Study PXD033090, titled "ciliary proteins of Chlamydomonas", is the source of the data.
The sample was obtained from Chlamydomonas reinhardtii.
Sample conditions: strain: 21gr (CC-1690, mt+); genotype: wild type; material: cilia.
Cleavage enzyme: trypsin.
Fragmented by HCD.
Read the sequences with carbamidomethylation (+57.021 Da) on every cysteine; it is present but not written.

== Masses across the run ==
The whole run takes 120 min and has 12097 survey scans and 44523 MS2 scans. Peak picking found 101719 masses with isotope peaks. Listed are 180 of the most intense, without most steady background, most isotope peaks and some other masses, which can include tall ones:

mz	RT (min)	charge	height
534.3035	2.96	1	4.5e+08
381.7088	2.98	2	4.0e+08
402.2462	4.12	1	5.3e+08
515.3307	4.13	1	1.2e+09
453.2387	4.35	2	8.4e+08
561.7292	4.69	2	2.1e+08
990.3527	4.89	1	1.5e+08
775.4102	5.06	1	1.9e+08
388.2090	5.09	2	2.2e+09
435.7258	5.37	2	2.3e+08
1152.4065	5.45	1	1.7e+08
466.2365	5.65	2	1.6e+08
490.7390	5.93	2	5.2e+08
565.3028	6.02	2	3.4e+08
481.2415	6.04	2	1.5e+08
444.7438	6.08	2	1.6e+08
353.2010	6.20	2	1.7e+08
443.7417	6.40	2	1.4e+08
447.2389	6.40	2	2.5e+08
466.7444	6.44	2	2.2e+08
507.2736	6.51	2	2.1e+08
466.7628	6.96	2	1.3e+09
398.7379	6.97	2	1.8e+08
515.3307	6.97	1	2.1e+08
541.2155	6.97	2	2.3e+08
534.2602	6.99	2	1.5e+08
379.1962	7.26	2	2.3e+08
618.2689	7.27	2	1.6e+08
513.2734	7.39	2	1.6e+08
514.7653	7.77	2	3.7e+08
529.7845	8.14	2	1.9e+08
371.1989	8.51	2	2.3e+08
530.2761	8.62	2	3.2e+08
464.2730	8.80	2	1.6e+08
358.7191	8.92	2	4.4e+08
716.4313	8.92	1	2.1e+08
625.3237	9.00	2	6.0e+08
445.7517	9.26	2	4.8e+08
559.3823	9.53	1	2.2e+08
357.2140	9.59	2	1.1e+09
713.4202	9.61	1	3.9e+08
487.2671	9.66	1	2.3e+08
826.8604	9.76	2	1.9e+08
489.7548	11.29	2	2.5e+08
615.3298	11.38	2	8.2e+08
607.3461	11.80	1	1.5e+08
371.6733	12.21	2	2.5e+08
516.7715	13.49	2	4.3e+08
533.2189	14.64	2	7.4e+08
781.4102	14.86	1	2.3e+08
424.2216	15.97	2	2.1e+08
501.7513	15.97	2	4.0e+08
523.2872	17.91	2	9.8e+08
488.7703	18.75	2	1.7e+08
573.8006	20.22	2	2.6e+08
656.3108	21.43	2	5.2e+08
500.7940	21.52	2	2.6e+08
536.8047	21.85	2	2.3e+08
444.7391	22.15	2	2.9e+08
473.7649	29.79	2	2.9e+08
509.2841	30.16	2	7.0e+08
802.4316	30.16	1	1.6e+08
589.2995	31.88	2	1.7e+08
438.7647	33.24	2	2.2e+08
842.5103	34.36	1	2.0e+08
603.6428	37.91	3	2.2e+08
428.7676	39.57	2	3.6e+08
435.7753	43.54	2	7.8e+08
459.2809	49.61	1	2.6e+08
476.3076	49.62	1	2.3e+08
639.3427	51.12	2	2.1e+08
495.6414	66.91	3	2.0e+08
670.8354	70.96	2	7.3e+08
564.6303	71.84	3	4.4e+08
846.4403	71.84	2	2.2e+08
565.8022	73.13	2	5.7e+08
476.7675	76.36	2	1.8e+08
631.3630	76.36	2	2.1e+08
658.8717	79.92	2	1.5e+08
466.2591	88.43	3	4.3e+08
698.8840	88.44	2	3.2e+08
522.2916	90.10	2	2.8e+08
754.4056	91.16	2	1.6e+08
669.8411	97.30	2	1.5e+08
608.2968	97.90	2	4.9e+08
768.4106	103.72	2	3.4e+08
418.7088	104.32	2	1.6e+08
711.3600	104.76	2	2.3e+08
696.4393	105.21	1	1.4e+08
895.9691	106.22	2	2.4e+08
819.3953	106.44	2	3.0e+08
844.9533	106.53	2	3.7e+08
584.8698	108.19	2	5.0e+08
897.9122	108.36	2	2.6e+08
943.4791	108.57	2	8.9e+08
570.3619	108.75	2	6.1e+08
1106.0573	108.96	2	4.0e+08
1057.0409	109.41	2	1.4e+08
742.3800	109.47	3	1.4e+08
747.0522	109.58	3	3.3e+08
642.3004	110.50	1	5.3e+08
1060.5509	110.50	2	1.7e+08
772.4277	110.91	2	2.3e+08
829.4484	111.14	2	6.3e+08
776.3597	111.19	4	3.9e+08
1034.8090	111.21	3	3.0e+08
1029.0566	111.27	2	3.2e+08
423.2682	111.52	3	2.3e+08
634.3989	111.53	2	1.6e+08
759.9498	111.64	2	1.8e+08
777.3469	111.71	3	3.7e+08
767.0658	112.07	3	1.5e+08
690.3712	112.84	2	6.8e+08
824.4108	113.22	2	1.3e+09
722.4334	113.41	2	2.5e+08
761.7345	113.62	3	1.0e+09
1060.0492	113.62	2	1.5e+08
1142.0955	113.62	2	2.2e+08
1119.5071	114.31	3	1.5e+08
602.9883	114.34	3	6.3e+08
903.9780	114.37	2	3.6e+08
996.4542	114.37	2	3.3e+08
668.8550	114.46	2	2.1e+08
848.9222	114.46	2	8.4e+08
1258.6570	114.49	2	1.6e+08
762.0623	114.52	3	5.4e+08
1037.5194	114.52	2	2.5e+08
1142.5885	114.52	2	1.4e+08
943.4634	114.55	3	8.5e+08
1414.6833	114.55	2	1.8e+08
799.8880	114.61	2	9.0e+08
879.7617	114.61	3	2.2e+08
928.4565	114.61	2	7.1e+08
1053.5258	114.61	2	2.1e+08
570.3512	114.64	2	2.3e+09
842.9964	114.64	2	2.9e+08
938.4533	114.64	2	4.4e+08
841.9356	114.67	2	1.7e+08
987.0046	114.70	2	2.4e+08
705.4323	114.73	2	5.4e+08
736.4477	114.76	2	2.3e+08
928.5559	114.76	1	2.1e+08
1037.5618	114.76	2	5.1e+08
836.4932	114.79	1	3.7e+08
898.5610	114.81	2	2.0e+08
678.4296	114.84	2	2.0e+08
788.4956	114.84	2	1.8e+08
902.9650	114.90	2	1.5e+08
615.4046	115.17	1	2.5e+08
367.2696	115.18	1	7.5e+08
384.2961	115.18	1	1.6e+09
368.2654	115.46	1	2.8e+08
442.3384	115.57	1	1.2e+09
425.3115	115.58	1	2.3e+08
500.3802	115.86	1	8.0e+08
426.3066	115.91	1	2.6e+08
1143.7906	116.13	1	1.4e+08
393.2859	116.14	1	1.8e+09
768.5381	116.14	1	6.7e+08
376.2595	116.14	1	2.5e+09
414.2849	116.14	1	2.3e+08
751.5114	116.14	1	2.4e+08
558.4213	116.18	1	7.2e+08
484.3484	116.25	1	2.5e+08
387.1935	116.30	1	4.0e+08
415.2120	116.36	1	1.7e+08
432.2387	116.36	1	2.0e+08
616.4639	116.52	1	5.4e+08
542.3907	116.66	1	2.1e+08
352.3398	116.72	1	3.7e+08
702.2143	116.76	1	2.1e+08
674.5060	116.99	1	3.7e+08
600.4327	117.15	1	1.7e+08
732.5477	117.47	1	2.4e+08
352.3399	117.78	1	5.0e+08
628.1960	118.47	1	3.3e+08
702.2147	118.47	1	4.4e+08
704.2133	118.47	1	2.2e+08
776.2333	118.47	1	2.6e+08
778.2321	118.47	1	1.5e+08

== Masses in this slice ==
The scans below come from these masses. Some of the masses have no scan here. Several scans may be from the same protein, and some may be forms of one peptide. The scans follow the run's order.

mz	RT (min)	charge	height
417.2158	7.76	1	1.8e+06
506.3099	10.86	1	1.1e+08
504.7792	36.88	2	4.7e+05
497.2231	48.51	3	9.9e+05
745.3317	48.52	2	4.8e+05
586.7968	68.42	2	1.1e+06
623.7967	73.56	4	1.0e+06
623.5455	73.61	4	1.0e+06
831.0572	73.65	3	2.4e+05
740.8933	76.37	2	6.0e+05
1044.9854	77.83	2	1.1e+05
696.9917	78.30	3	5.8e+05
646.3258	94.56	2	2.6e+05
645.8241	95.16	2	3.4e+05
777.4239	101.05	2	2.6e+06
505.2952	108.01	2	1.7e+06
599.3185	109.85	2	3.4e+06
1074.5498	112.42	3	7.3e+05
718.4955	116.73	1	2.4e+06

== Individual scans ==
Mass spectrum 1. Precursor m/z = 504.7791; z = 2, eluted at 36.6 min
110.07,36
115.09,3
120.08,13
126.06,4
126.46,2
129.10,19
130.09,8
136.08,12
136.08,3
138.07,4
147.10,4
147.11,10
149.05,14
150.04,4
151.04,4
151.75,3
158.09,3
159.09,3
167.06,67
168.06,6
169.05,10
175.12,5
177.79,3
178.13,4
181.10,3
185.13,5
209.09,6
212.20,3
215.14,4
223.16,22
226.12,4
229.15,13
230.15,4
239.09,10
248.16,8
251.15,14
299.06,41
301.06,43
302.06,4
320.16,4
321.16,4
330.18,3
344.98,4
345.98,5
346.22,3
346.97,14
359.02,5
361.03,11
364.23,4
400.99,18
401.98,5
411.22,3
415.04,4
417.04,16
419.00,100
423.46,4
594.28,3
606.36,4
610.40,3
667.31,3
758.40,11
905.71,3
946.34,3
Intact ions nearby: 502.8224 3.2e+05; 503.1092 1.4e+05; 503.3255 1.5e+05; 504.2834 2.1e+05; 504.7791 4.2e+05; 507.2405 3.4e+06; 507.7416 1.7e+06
Top hit: HIISFYTK
Certainty: 0.98
Source protein: Uncharacterized protein (CHLRE_08g362650v5, A0A2K3DGM1)
Annotated peaks:
110.07 → Imm-H
120.08 → Imm-F
129.10 → y(1)-H2O
130.09 → y(1)-NH3
136.08 → Imm-Y
147.11 → y(1)
223.16 → a(2)
230.15 → y(2)-H2O
248.16 → y(2)
251.15 → b(2)
346.22 → b(3)-H2O
364.23 → b(3)
411.22 → y(3)
758.40 → y(6)

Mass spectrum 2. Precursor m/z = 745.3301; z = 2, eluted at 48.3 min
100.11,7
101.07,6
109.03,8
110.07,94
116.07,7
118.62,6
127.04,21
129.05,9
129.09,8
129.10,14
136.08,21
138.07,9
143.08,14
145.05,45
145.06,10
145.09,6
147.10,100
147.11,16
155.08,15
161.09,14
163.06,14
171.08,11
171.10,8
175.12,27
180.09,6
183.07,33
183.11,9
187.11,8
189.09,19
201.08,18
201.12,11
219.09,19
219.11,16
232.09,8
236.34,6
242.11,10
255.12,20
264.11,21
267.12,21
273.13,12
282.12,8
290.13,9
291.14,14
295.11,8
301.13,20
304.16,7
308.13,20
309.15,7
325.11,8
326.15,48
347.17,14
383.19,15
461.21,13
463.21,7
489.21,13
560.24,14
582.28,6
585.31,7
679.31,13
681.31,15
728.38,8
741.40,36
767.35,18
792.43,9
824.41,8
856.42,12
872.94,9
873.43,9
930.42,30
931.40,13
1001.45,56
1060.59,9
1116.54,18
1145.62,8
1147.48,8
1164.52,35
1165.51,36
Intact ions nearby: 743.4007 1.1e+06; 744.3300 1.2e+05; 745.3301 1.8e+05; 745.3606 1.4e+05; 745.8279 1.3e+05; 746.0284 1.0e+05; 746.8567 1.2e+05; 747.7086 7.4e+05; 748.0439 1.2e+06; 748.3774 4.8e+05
Top hit: STHYAYGQFMER
Certainty: 0.99
Source protein: Uncharacterized protein (CHLRE_08g362650v5, A0A2K3DGM1)
Annotated peaks:
101.07 → Imm-Q
110.07 → Imm-H
136.08 → Imm-Y
161.09 → a(2)
171.08 → b(2)-H2O
175.12 → y(1)
189.09 → b(2)
304.16 → y(2)
308.13 → b(3)-H2O
326.15 → b(3)
461.21 → a(4)
489.21 → b(4)
560.24 → b(5)
582.28 → y(4)
767.35 → y(6)
930.42 → y(7)
1001.45 → y(8)
1147.48 → y(9)-NH3
1164.52 → y(9)
1165.51 → y(9) 13C

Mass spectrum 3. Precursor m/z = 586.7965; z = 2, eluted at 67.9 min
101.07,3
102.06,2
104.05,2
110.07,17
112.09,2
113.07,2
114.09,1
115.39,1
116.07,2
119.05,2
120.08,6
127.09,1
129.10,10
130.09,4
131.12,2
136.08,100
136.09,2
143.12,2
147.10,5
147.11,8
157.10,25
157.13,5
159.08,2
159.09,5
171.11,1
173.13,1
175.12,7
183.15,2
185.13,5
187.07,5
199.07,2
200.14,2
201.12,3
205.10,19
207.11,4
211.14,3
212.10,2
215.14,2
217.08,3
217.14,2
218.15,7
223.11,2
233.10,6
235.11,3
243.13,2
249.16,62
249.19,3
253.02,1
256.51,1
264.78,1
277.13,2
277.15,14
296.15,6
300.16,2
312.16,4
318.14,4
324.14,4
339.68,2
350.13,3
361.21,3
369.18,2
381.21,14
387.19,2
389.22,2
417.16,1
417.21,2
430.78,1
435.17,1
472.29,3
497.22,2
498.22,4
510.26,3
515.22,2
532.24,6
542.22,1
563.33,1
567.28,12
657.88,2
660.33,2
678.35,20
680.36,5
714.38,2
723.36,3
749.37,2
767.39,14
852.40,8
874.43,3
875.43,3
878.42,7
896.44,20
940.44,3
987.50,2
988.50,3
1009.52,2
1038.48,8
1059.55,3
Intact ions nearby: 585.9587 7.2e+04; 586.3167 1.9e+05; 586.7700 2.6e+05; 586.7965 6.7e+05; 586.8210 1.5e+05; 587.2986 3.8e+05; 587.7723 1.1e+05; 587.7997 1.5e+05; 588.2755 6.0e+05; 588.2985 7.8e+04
Top hit: YLESLGEYAK
Certainty: 0.99
Source protein: Uncharacterized protein (CHLRE_08g362650v5, A0A2K3DGM1)
Annotated peaks:
102.06 → Imm-E
129.10 → y(1)-H2O
130.09 → y(1)-NH3
136.08 → Imm-Y
143.12 → internal LG-CO
147.11 → y(1)
159.08 → internal GE-CO
171.11 → internal LG
187.07 → internal GE
199.07 → internal ES-H2O
200.14 → y(2)-H2O
201.12 → y(2)-NH3
207.11 → internal YA-CO
215.14 → internal LE-CO
217.08 → internal ES
218.15 → y(2)
235.11 → internal YA
243.13 → internal LE
249.16 → a(2)
277.15 → b(2)
300.16 → internal LGE
350.13 → internal GEY
381.21 → y(3)
387.19 → internal ESLG
510.26 → y(4)
567.28 → y(5)
680.36 → y(6)
767.39 → y(7)
878.42 → y(8)-H2O
896.44 → y(8)
1009.52 → y(9)

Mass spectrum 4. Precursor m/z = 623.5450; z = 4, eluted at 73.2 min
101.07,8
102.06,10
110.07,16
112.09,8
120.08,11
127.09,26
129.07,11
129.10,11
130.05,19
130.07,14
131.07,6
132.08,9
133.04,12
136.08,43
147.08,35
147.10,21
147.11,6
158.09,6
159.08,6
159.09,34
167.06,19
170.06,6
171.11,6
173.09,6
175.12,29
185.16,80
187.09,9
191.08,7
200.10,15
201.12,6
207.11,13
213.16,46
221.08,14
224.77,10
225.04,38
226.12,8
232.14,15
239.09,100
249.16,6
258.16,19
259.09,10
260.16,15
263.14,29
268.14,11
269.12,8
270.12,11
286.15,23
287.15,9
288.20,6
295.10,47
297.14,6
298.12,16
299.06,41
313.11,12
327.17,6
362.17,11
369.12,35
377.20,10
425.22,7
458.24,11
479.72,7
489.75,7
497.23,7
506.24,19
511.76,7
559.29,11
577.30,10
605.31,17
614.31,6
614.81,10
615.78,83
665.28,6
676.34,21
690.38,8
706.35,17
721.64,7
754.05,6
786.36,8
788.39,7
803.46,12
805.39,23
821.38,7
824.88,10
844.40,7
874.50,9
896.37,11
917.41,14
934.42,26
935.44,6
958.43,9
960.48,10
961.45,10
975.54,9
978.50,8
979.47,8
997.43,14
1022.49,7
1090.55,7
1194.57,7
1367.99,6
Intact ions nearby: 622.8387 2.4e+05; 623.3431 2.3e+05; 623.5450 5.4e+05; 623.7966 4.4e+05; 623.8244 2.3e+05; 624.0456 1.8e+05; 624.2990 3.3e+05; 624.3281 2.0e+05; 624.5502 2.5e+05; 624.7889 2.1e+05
Top hit: LVVWCGETNTHHVHDFTPEGR
Certainty: 0.99
Source protein: Uncharacterized protein (CHLRE_08g362650v5, A0A2K3DGM1)
Annotated peaks:
102.06 → Imm-E
110.07 → Imm-H
112.09 → Imm-R-NH3
120.08 → Imm-F
133.04 → Imm-C(cam)
158.09 → y(1)-NH3
159.09 → Imm-W
175.12 → y(1)
185.16 → a(2)
213.16 → b(2)
232.14 → y(2)
458.24 → y(4)
479.72 → y(8)^2+
559.29 → y(5)
665.28 → y(17)^3+
706.35 → y(6)
821.38 → y(7)
844.40 → b(7)
917.41 → y(16)^2+
958.43 → y(8)
997.43 → y(17)^2+
1194.57 → y(10)

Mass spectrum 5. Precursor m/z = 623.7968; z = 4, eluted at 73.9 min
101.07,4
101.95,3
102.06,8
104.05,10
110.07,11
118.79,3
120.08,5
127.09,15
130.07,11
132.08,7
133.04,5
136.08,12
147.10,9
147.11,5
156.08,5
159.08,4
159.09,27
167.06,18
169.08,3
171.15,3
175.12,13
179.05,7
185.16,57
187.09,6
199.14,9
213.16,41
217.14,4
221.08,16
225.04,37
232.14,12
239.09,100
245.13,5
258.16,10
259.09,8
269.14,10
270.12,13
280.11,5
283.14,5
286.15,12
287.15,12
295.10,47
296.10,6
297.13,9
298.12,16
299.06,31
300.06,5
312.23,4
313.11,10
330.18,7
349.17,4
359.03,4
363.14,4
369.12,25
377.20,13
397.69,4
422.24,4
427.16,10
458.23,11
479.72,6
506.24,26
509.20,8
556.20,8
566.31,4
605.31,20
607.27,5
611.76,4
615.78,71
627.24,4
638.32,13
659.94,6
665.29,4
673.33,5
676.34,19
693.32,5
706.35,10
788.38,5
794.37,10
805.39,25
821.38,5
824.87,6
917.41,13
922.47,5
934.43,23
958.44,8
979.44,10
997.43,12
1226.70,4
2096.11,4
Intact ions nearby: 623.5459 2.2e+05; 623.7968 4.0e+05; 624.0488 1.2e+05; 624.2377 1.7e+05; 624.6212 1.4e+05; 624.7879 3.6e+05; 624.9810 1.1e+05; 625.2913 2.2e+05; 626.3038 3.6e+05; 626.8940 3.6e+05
Top hit: LVVWCGETNTHHVHDFTPEGR selected as M+1
Certainty: 0.99
Source protein: Uncharacterized protein (CHLRE_08g362650v5, A0A2K3DGM1)
Annotated peaks:
102.06 → Imm-E
110.07 → Imm-H
120.08 → Imm-F
133.04 → Imm-C(cam)
159.09 → Imm-W
175.12 → y(1)
185.16 → a(2)
213.16 → b(2)
232.14 → y(2)
312.23 → b(3)
458.23 → y(4)
479.72 → y(8)^2+
665.29 → y(17)^3+
706.35 → y(6)
821.38 → y(7)
917.41 → y(16)^2+
958.44 → y(8)
997.43 → y(17)^2+

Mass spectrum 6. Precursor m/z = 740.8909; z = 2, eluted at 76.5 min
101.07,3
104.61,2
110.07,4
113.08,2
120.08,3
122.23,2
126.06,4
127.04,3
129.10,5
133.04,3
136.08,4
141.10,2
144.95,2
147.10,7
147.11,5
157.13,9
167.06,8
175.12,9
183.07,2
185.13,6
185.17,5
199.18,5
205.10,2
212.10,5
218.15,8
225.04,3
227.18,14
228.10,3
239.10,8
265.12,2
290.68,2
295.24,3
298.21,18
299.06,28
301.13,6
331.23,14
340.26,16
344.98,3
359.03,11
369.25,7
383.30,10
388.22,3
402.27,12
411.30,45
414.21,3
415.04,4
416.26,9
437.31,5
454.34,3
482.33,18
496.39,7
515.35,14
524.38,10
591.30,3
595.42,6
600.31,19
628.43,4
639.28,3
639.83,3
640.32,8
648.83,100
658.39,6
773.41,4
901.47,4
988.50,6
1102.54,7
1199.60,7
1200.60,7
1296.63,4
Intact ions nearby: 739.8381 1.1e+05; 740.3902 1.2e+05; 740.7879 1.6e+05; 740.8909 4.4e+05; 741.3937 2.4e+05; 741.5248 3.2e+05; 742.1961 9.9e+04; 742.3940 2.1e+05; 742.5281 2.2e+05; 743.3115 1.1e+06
Top hit: AIPPNSQDLEAGIR
Certainty: 0.99
Source protein: Uncharacterized protein (CHLRE_08g362650v5, A0A2K3DGM1)
Annotated peaks:
101.07 → Imm-Q
157.13 → a(2)
175.12 → y(1)
185.13 → b(2)
416.26 → y(4)
591.30 → y(11)-H2O^2+
600.31 → y(11)^2+
639.83 → y(12)-H2O^2+
640.32 → y(12)-NH3^2+
648.83 → y(12)^2+
658.39 → y(6)
773.41 → y(7)
901.47 → y(8)
988.50 → y(9)
1102.54 → y(10)
1199.60 → y(11)
1200.60 → y(11) 13C

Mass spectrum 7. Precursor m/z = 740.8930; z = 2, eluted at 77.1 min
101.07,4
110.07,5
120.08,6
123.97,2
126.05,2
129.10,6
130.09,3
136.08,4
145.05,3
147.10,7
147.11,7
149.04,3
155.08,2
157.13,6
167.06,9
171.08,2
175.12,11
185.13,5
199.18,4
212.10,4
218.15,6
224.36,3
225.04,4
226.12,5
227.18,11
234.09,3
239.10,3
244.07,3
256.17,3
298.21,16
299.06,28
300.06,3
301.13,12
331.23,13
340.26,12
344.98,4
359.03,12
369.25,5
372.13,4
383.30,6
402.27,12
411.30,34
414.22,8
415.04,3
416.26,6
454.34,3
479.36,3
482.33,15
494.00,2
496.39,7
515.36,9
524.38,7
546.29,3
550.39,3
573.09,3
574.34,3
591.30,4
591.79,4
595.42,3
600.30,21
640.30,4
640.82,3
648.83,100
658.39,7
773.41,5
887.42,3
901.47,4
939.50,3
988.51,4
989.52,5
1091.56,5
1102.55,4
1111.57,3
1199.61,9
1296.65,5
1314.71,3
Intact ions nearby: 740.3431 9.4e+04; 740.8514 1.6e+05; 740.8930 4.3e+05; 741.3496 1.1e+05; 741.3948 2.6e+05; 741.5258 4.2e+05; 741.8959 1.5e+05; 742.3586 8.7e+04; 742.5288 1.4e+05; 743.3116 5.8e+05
The same precursor as scan 6. The peaks in common include that scan's y(6), y(7), y(8), y(9), y(10), y(11), y(11)^2+ and y(12)^2+.
Top hit: AIPPNSQDLEAGIR
Certainty: 0.99
Source protein: Uncharacterized protein (CHLRE_08g362650v5, A0A2K3DGM1)
Annotated peaks:
101.07 → Imm-Q
157.13 → a(2)
175.12 → y(1)
185.13 → b(2)
416.26 → y(4)
591.30 → y(11)-H2O^2+
591.79 → y(11)-NH3^2+
600.30 → y(11)^2+
648.83 → y(12)^2+
658.39 → y(6)
773.41 → y(7)
901.47 → y(8)
988.51 → y(9)
1102.55 → y(10)
1199.61 → y(11)
1296.65 → y(12)

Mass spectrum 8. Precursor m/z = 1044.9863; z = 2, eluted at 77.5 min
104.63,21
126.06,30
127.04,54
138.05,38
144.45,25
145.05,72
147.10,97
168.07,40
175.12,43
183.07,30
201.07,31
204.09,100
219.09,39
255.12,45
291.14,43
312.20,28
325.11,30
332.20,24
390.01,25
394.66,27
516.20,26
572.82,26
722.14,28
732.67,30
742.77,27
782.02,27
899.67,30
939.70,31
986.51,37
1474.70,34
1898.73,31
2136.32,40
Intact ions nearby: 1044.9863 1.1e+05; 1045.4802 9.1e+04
Top hit: AAEDEVTNSADNAASFHLAR
Certainty: 0.60
Source protein: Uncharacterized protein (CHLRE_08g362650v5, A0A2K3DGM1), if the peptide is right
Annotated peaks:
175.12 → y(1)
516.20 → b(5)
986.51 → y(9)
1474.70 → y(14)

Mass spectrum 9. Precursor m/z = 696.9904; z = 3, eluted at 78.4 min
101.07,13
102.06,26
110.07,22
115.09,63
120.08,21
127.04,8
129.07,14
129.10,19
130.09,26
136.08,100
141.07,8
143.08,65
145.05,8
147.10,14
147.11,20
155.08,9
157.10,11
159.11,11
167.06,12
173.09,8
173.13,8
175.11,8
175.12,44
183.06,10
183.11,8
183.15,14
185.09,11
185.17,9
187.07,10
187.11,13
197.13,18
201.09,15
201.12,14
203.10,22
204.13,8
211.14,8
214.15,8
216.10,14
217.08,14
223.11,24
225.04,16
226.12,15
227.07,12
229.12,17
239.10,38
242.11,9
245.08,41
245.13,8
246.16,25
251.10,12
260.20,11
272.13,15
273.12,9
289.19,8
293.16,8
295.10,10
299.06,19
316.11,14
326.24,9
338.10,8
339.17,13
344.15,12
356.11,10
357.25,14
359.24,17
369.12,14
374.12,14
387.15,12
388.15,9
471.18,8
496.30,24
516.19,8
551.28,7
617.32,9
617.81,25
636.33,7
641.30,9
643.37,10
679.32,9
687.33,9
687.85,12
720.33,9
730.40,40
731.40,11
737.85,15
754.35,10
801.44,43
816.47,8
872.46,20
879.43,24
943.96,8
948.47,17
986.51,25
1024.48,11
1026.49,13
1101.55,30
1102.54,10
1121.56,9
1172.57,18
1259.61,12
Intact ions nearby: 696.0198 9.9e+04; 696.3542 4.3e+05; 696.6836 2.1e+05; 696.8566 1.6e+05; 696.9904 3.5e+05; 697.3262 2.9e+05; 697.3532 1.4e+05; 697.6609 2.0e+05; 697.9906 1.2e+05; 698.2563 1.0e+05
Top hit: AAEDEVTNSADNAASFHLAR
Certainty: 0.99
Source protein: Uncharacterized protein (CHLRE_08g362650v5, A0A2K3DGM1)
Annotated peaks:
102.06 → Imm-E
110.07 → Imm-H
115.09 → a(2)
120.08 → Imm-F
143.08 → b(2)
175.12 → y(1)
246.16 → y(2)
272.13 → b(3)
273.12 → internal NSA
316.11 → internal AED
356.11 → internal EDE-H2O
359.24 → y(3)
374.12 → internal EDE
387.15 → b(4)
388.15 → internal NSAD
496.30 → y(4)
516.19 → b(5)
551.28 → y(10)^2+
643.37 → y(5)
687.33 → y(13)^2+
730.40 → y(6)
737.85 → y(14)^2+
801.44 → y(7)
872.46 → y(8)
986.51 → y(9)
1101.55 → y(10)
1172.57 → y(11)
1259.61 → y(12)

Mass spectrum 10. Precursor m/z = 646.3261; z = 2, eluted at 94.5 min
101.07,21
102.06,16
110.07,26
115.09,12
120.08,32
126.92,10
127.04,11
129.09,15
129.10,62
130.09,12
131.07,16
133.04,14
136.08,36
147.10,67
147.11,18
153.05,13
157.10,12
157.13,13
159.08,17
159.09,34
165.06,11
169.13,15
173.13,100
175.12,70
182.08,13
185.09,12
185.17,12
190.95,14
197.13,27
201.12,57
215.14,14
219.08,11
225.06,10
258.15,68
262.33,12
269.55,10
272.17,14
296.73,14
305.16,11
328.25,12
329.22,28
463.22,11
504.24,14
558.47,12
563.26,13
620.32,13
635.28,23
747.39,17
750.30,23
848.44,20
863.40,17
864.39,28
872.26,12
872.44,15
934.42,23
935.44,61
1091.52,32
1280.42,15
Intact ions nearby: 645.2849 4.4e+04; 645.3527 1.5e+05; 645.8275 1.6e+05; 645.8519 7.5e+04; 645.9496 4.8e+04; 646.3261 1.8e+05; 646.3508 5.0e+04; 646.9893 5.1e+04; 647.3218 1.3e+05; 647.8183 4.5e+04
Top hit: SLGVALDMAEER selected as M+1
Certainty: 0.99
Source protein: Uncharacterized protein (CHLRE_08g362650v5, A0A2K3DGM1)
Annotated peaks:
102.06 → Imm-E
173.13 → a(2)
175.12 → y(1)
201.12 → b(2)
258.15 → b(3)
504.24 → y(4)
635.28 → y(5)
750.30 → y(6)
863.40 → y(7)
934.42 → y(8)

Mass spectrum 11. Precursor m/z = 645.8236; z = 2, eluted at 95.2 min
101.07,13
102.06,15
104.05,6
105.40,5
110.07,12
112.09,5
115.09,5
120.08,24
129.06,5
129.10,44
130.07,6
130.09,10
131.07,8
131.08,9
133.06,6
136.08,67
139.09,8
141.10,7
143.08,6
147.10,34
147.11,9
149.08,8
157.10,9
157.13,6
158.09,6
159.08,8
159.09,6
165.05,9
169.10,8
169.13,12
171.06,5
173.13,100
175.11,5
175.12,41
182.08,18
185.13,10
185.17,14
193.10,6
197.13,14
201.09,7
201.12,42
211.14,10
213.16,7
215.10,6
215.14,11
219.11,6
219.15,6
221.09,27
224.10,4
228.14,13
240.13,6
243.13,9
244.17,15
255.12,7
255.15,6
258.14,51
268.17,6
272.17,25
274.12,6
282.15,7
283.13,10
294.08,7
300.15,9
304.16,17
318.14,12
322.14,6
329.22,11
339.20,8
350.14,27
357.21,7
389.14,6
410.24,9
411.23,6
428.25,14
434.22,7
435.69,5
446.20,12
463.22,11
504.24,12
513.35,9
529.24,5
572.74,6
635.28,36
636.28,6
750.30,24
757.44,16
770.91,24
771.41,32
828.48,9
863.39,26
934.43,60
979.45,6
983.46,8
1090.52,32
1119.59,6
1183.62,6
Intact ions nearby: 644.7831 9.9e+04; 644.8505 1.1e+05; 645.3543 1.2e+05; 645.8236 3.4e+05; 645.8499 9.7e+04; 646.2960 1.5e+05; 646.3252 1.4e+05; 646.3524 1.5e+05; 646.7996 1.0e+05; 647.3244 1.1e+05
Top hit: SLGVALDMAEER
Certainty: 0.99
Source protein: Uncharacterized protein (CHLRE_08g362650v5, A0A2K3DGM1)
Annotated peaks:
102.06 → Imm-E
104.05 → Imm-M
112.09 → Imm-R-NH3
158.09 → y(1)-NH3
173.13 → a(2)
175.12 → y(1)
201.12 → b(2)
228.14 → internal GVA
240.13 → b(3)-H2O
258.14 → b(3)
300.15 → internal ALD
304.16 → y(2)
329.22 → a(4)
339.20 → b(4)-H2O
357.21 → b(4)
410.24 → b(5)-H2O
428.25 → b(5)
504.24 → y(4)
635.28 → y(5)
750.30 → y(6)
863.39 → y(7)
934.43 → y(8)
1090.52 → y(10)

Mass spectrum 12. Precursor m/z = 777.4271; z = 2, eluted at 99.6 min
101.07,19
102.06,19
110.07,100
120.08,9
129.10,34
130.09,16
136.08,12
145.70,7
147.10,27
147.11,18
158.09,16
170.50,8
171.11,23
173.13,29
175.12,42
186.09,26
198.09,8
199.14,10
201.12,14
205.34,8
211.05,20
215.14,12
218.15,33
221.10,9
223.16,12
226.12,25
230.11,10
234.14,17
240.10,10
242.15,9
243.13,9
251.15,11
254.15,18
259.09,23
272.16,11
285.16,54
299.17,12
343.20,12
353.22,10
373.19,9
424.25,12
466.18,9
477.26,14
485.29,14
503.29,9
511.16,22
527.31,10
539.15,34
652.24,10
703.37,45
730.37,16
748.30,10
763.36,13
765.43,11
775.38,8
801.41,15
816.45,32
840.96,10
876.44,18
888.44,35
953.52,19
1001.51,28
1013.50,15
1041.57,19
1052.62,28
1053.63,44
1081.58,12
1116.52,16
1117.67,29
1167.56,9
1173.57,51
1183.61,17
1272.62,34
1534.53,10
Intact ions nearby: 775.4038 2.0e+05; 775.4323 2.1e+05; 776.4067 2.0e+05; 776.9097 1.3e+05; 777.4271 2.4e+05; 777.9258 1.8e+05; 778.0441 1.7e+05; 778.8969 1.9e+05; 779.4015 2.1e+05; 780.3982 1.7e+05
Top hit: VATVAVHLGMIEDAK
Certainty: 0.99
Source protein: Uncharacterized protein (CHLRE_08g362650v5, A0A2K3DGM1)
Annotated peaks:
102.06 → Imm-E
110.07 → Imm-H
129.10 → y(1)-H2O
130.09 → y(1)-NH3
147.11 → y(1)
171.11 → b(2)
201.12 → y(2)-NH3
218.15 → y(2)
254.15 → b(3)-H2O
272.16 → b(3)
343.20 → internal ATVA
353.22 → b(4)-H2O
373.19 → y(7)-H2O^2+
424.25 → b(5)-H2O
763.36 → y(7)
876.44 → y(8)
1013.50 → y(9)
1183.61 → y(11)

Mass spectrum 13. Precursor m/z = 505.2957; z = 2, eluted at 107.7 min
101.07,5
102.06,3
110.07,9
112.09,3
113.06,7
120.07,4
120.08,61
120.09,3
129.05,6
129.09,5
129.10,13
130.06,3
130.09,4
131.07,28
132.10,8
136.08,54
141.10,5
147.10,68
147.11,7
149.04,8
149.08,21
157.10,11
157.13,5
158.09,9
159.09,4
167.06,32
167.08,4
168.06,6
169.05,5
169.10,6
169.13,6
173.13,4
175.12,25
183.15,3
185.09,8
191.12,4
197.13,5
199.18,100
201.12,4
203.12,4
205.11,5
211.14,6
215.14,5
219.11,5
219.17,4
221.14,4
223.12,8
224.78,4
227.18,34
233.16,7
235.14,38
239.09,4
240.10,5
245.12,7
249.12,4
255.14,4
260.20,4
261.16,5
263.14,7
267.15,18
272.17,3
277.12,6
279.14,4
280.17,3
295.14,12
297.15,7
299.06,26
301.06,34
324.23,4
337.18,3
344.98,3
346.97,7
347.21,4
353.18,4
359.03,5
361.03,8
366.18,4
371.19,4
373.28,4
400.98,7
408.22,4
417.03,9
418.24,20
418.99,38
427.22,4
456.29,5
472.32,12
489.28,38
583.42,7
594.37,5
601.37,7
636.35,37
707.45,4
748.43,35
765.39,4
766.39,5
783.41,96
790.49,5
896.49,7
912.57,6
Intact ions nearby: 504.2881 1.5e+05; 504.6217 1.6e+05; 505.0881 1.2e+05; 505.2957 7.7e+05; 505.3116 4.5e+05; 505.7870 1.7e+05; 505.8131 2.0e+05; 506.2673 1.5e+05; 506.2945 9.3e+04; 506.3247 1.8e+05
Top hit: IIFFAGVSR
Certainty: 0.99
Source protein: Uncharacterized protein (CHLRE_08g362650v5, A0A2K3DGM1)
Annotated peaks:
112.09 → Imm-R-NH3
120.08 → Imm-F
158.09 → y(1)-NH3
175.12 → y(1)
199.18 → a(2)
227.18 → b(2)
245.12 → y(2)-NH3
366.18 → internal FFA
418.24 → y(4)
489.28 → y(5)
636.35 → y(6)
748.43 → b(7)
766.39 → y(7)-NH3
783.41 → y(7)
896.49 → y(8)

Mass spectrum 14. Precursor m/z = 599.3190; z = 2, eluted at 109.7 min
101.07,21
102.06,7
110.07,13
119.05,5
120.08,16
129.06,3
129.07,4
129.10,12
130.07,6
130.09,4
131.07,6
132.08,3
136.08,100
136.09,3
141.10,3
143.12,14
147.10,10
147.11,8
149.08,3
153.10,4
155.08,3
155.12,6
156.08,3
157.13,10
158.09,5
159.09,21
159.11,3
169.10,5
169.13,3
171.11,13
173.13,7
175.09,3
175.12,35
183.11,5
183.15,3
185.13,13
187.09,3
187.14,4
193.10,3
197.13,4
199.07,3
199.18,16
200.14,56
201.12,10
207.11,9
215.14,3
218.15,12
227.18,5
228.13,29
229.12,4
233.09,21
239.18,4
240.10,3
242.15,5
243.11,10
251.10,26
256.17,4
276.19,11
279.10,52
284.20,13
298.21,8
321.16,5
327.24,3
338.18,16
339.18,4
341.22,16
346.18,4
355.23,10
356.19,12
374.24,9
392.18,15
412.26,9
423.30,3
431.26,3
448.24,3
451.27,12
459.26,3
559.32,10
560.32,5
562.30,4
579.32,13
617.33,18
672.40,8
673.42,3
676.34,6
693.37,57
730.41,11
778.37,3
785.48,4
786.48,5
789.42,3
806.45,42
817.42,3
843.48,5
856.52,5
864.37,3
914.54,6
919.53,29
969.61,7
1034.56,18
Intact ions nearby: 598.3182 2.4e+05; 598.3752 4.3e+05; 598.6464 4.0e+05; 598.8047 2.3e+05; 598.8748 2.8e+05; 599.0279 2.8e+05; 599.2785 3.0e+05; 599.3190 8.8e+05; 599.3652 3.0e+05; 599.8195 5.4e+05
Top hit: YDLLNQLYR
Certainty: 0.99
Source protein: Uncharacterized protein (CHLRE_08g362650v5, A0A2K3DGM1)
Annotated peaks:
101.07 → Imm-Q
136.08 → Imm-Y
158.09 → y(1)-NH3
175.12 → y(1)
251.10 → a(2)
279.10 → b(2)
321.16 → y(2)-NH3
338.18 → y(2)
341.22 → internal LLN
356.19 → internal LNQ
392.18 → b(3)
451.27 → y(3)
562.30 → y(4)-NH3
579.32 → y(4)
676.34 → y(5)-NH3
693.37 → y(5)
789.42 → y(6)-NH3
806.45 → y(6)
919.53 → y(7)
1034.56 → y(8)

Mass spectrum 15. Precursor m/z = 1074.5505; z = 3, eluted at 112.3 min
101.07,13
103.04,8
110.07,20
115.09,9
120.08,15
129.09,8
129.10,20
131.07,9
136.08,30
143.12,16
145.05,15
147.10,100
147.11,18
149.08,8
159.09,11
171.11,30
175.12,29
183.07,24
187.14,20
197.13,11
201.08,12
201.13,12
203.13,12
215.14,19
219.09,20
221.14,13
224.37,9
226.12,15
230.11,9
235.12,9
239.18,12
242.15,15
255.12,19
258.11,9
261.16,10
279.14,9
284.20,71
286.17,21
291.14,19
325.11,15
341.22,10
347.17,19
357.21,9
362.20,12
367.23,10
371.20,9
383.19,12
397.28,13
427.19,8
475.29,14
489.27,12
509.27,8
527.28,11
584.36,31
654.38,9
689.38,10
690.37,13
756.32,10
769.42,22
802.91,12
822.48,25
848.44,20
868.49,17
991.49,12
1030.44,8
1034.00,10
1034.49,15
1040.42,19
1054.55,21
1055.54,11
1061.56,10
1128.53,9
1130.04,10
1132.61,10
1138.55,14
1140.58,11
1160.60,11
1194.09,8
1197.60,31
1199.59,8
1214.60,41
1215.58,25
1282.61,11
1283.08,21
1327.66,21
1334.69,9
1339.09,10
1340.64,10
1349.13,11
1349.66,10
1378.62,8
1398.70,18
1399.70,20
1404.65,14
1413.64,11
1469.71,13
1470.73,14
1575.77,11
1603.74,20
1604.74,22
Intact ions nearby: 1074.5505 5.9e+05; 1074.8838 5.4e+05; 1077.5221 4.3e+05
Top hit: GILLQEYQPIHTGGATACIGSCAPHLLTNK selected as M+1
Certainty: 0.85
Source protein: Uncharacterized protein (CHLRE_08g362650v5, A0A2K3DGM1)
Annotated peaks:
101.07 → Imm-Q
110.07 → Imm-H
129.10 → y(1)-H2O
136.08 → Imm-Y
143.12 → a(2)
147.11 → y(1)
171.11 → b(2)
230.11 → internal GAT
261.16 → y(2)
284.20 → b(3)
286.17 → y(5)-NH3^2+
362.20 → y(3)
397.28 → b(4)
475.29 → y(4)
527.28 → y(9)^2+
654.38 → b(6)
822.48 → y(7)
1130.04 → y(22)-NH3^2+
1140.58 → y(10)
1194.09 → y(23)-NH3^2+
1197.60 → y(11)
1470.73 → y(13)

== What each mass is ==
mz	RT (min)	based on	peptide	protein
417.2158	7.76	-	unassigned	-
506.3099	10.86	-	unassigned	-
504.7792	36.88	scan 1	HIISFYTK	Uncharacterized protein (A0A2K3DGM1)
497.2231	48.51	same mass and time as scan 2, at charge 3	STHYAYGQFMER	Uncharacterized protein (A0A2K3DGM1)
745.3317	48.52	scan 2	STHYAYGQFMER	Uncharacterized protein (A0A2K3DGM1)
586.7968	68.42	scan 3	YLESLGEYAK	Uncharacterized protein (A0A2K3DGM1)
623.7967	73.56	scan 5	LVVWCGETNTHHVHDFTPEGR selected as M+1	Uncharacterized protein (A0A2K3DGM1)
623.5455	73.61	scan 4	LVVWCGETNTHHVHDFTPEGR	Uncharacterized protein (A0A2K3DGM1)
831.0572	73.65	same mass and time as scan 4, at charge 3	LVVWCGETNTHHVHDFTPEGR	Uncharacterized protein (A0A2K3DGM1)
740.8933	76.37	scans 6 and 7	AIPPNSQDLEAGIR	Uncharacterized protein (A0A2K3DGM1)
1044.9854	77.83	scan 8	AAEDEVTNSADNAASFHLAR (uncertain)	Uncharacterized protein (A0A2K3DGM1), if the peptide is right
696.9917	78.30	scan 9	AAEDEVTNSADNAASFHLAR	Uncharacterized protein (A0A2K3DGM1)
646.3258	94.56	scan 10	SLGVALDMAEER selected as M+1	Uncharacterized protein (A0A2K3DGM1)
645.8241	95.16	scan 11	SLGVALDMAEER	Uncharacterized protein (A0A2K3DGM1)
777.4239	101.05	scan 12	VATVAVHLGMIEDAK	Uncharacterized protein (A0A2K3DGM1)
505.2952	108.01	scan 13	IIFFAGVSR	Uncharacterized protein (A0A2K3DGM1)
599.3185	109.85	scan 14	YDLLNQLYR	Uncharacterized protein (A0A2K3DGM1)
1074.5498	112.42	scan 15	GILLQEYQPIHTGGATACIGSCAPHLLTNK selected as M+1	Uncharacterized protein (A0A2K3DGM1)
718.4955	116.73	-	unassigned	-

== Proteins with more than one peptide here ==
- Scans 1, 2, 3, 4, 5, 6, 7, 9, 10, 11, 12, 13, 14 and 15: 11 peptides of Uncharacterized protein (CHLRE_08g362650v5, A0A2K3DGM1). These scans cover residues 578-598, 650-679, 794-808, 817-825, 847-858, 911-920, 946-965, 1180-1188, 1214-1221, 1309-1322 and 1372-1383 of its 1409 residues. Scan 8 may belong here too.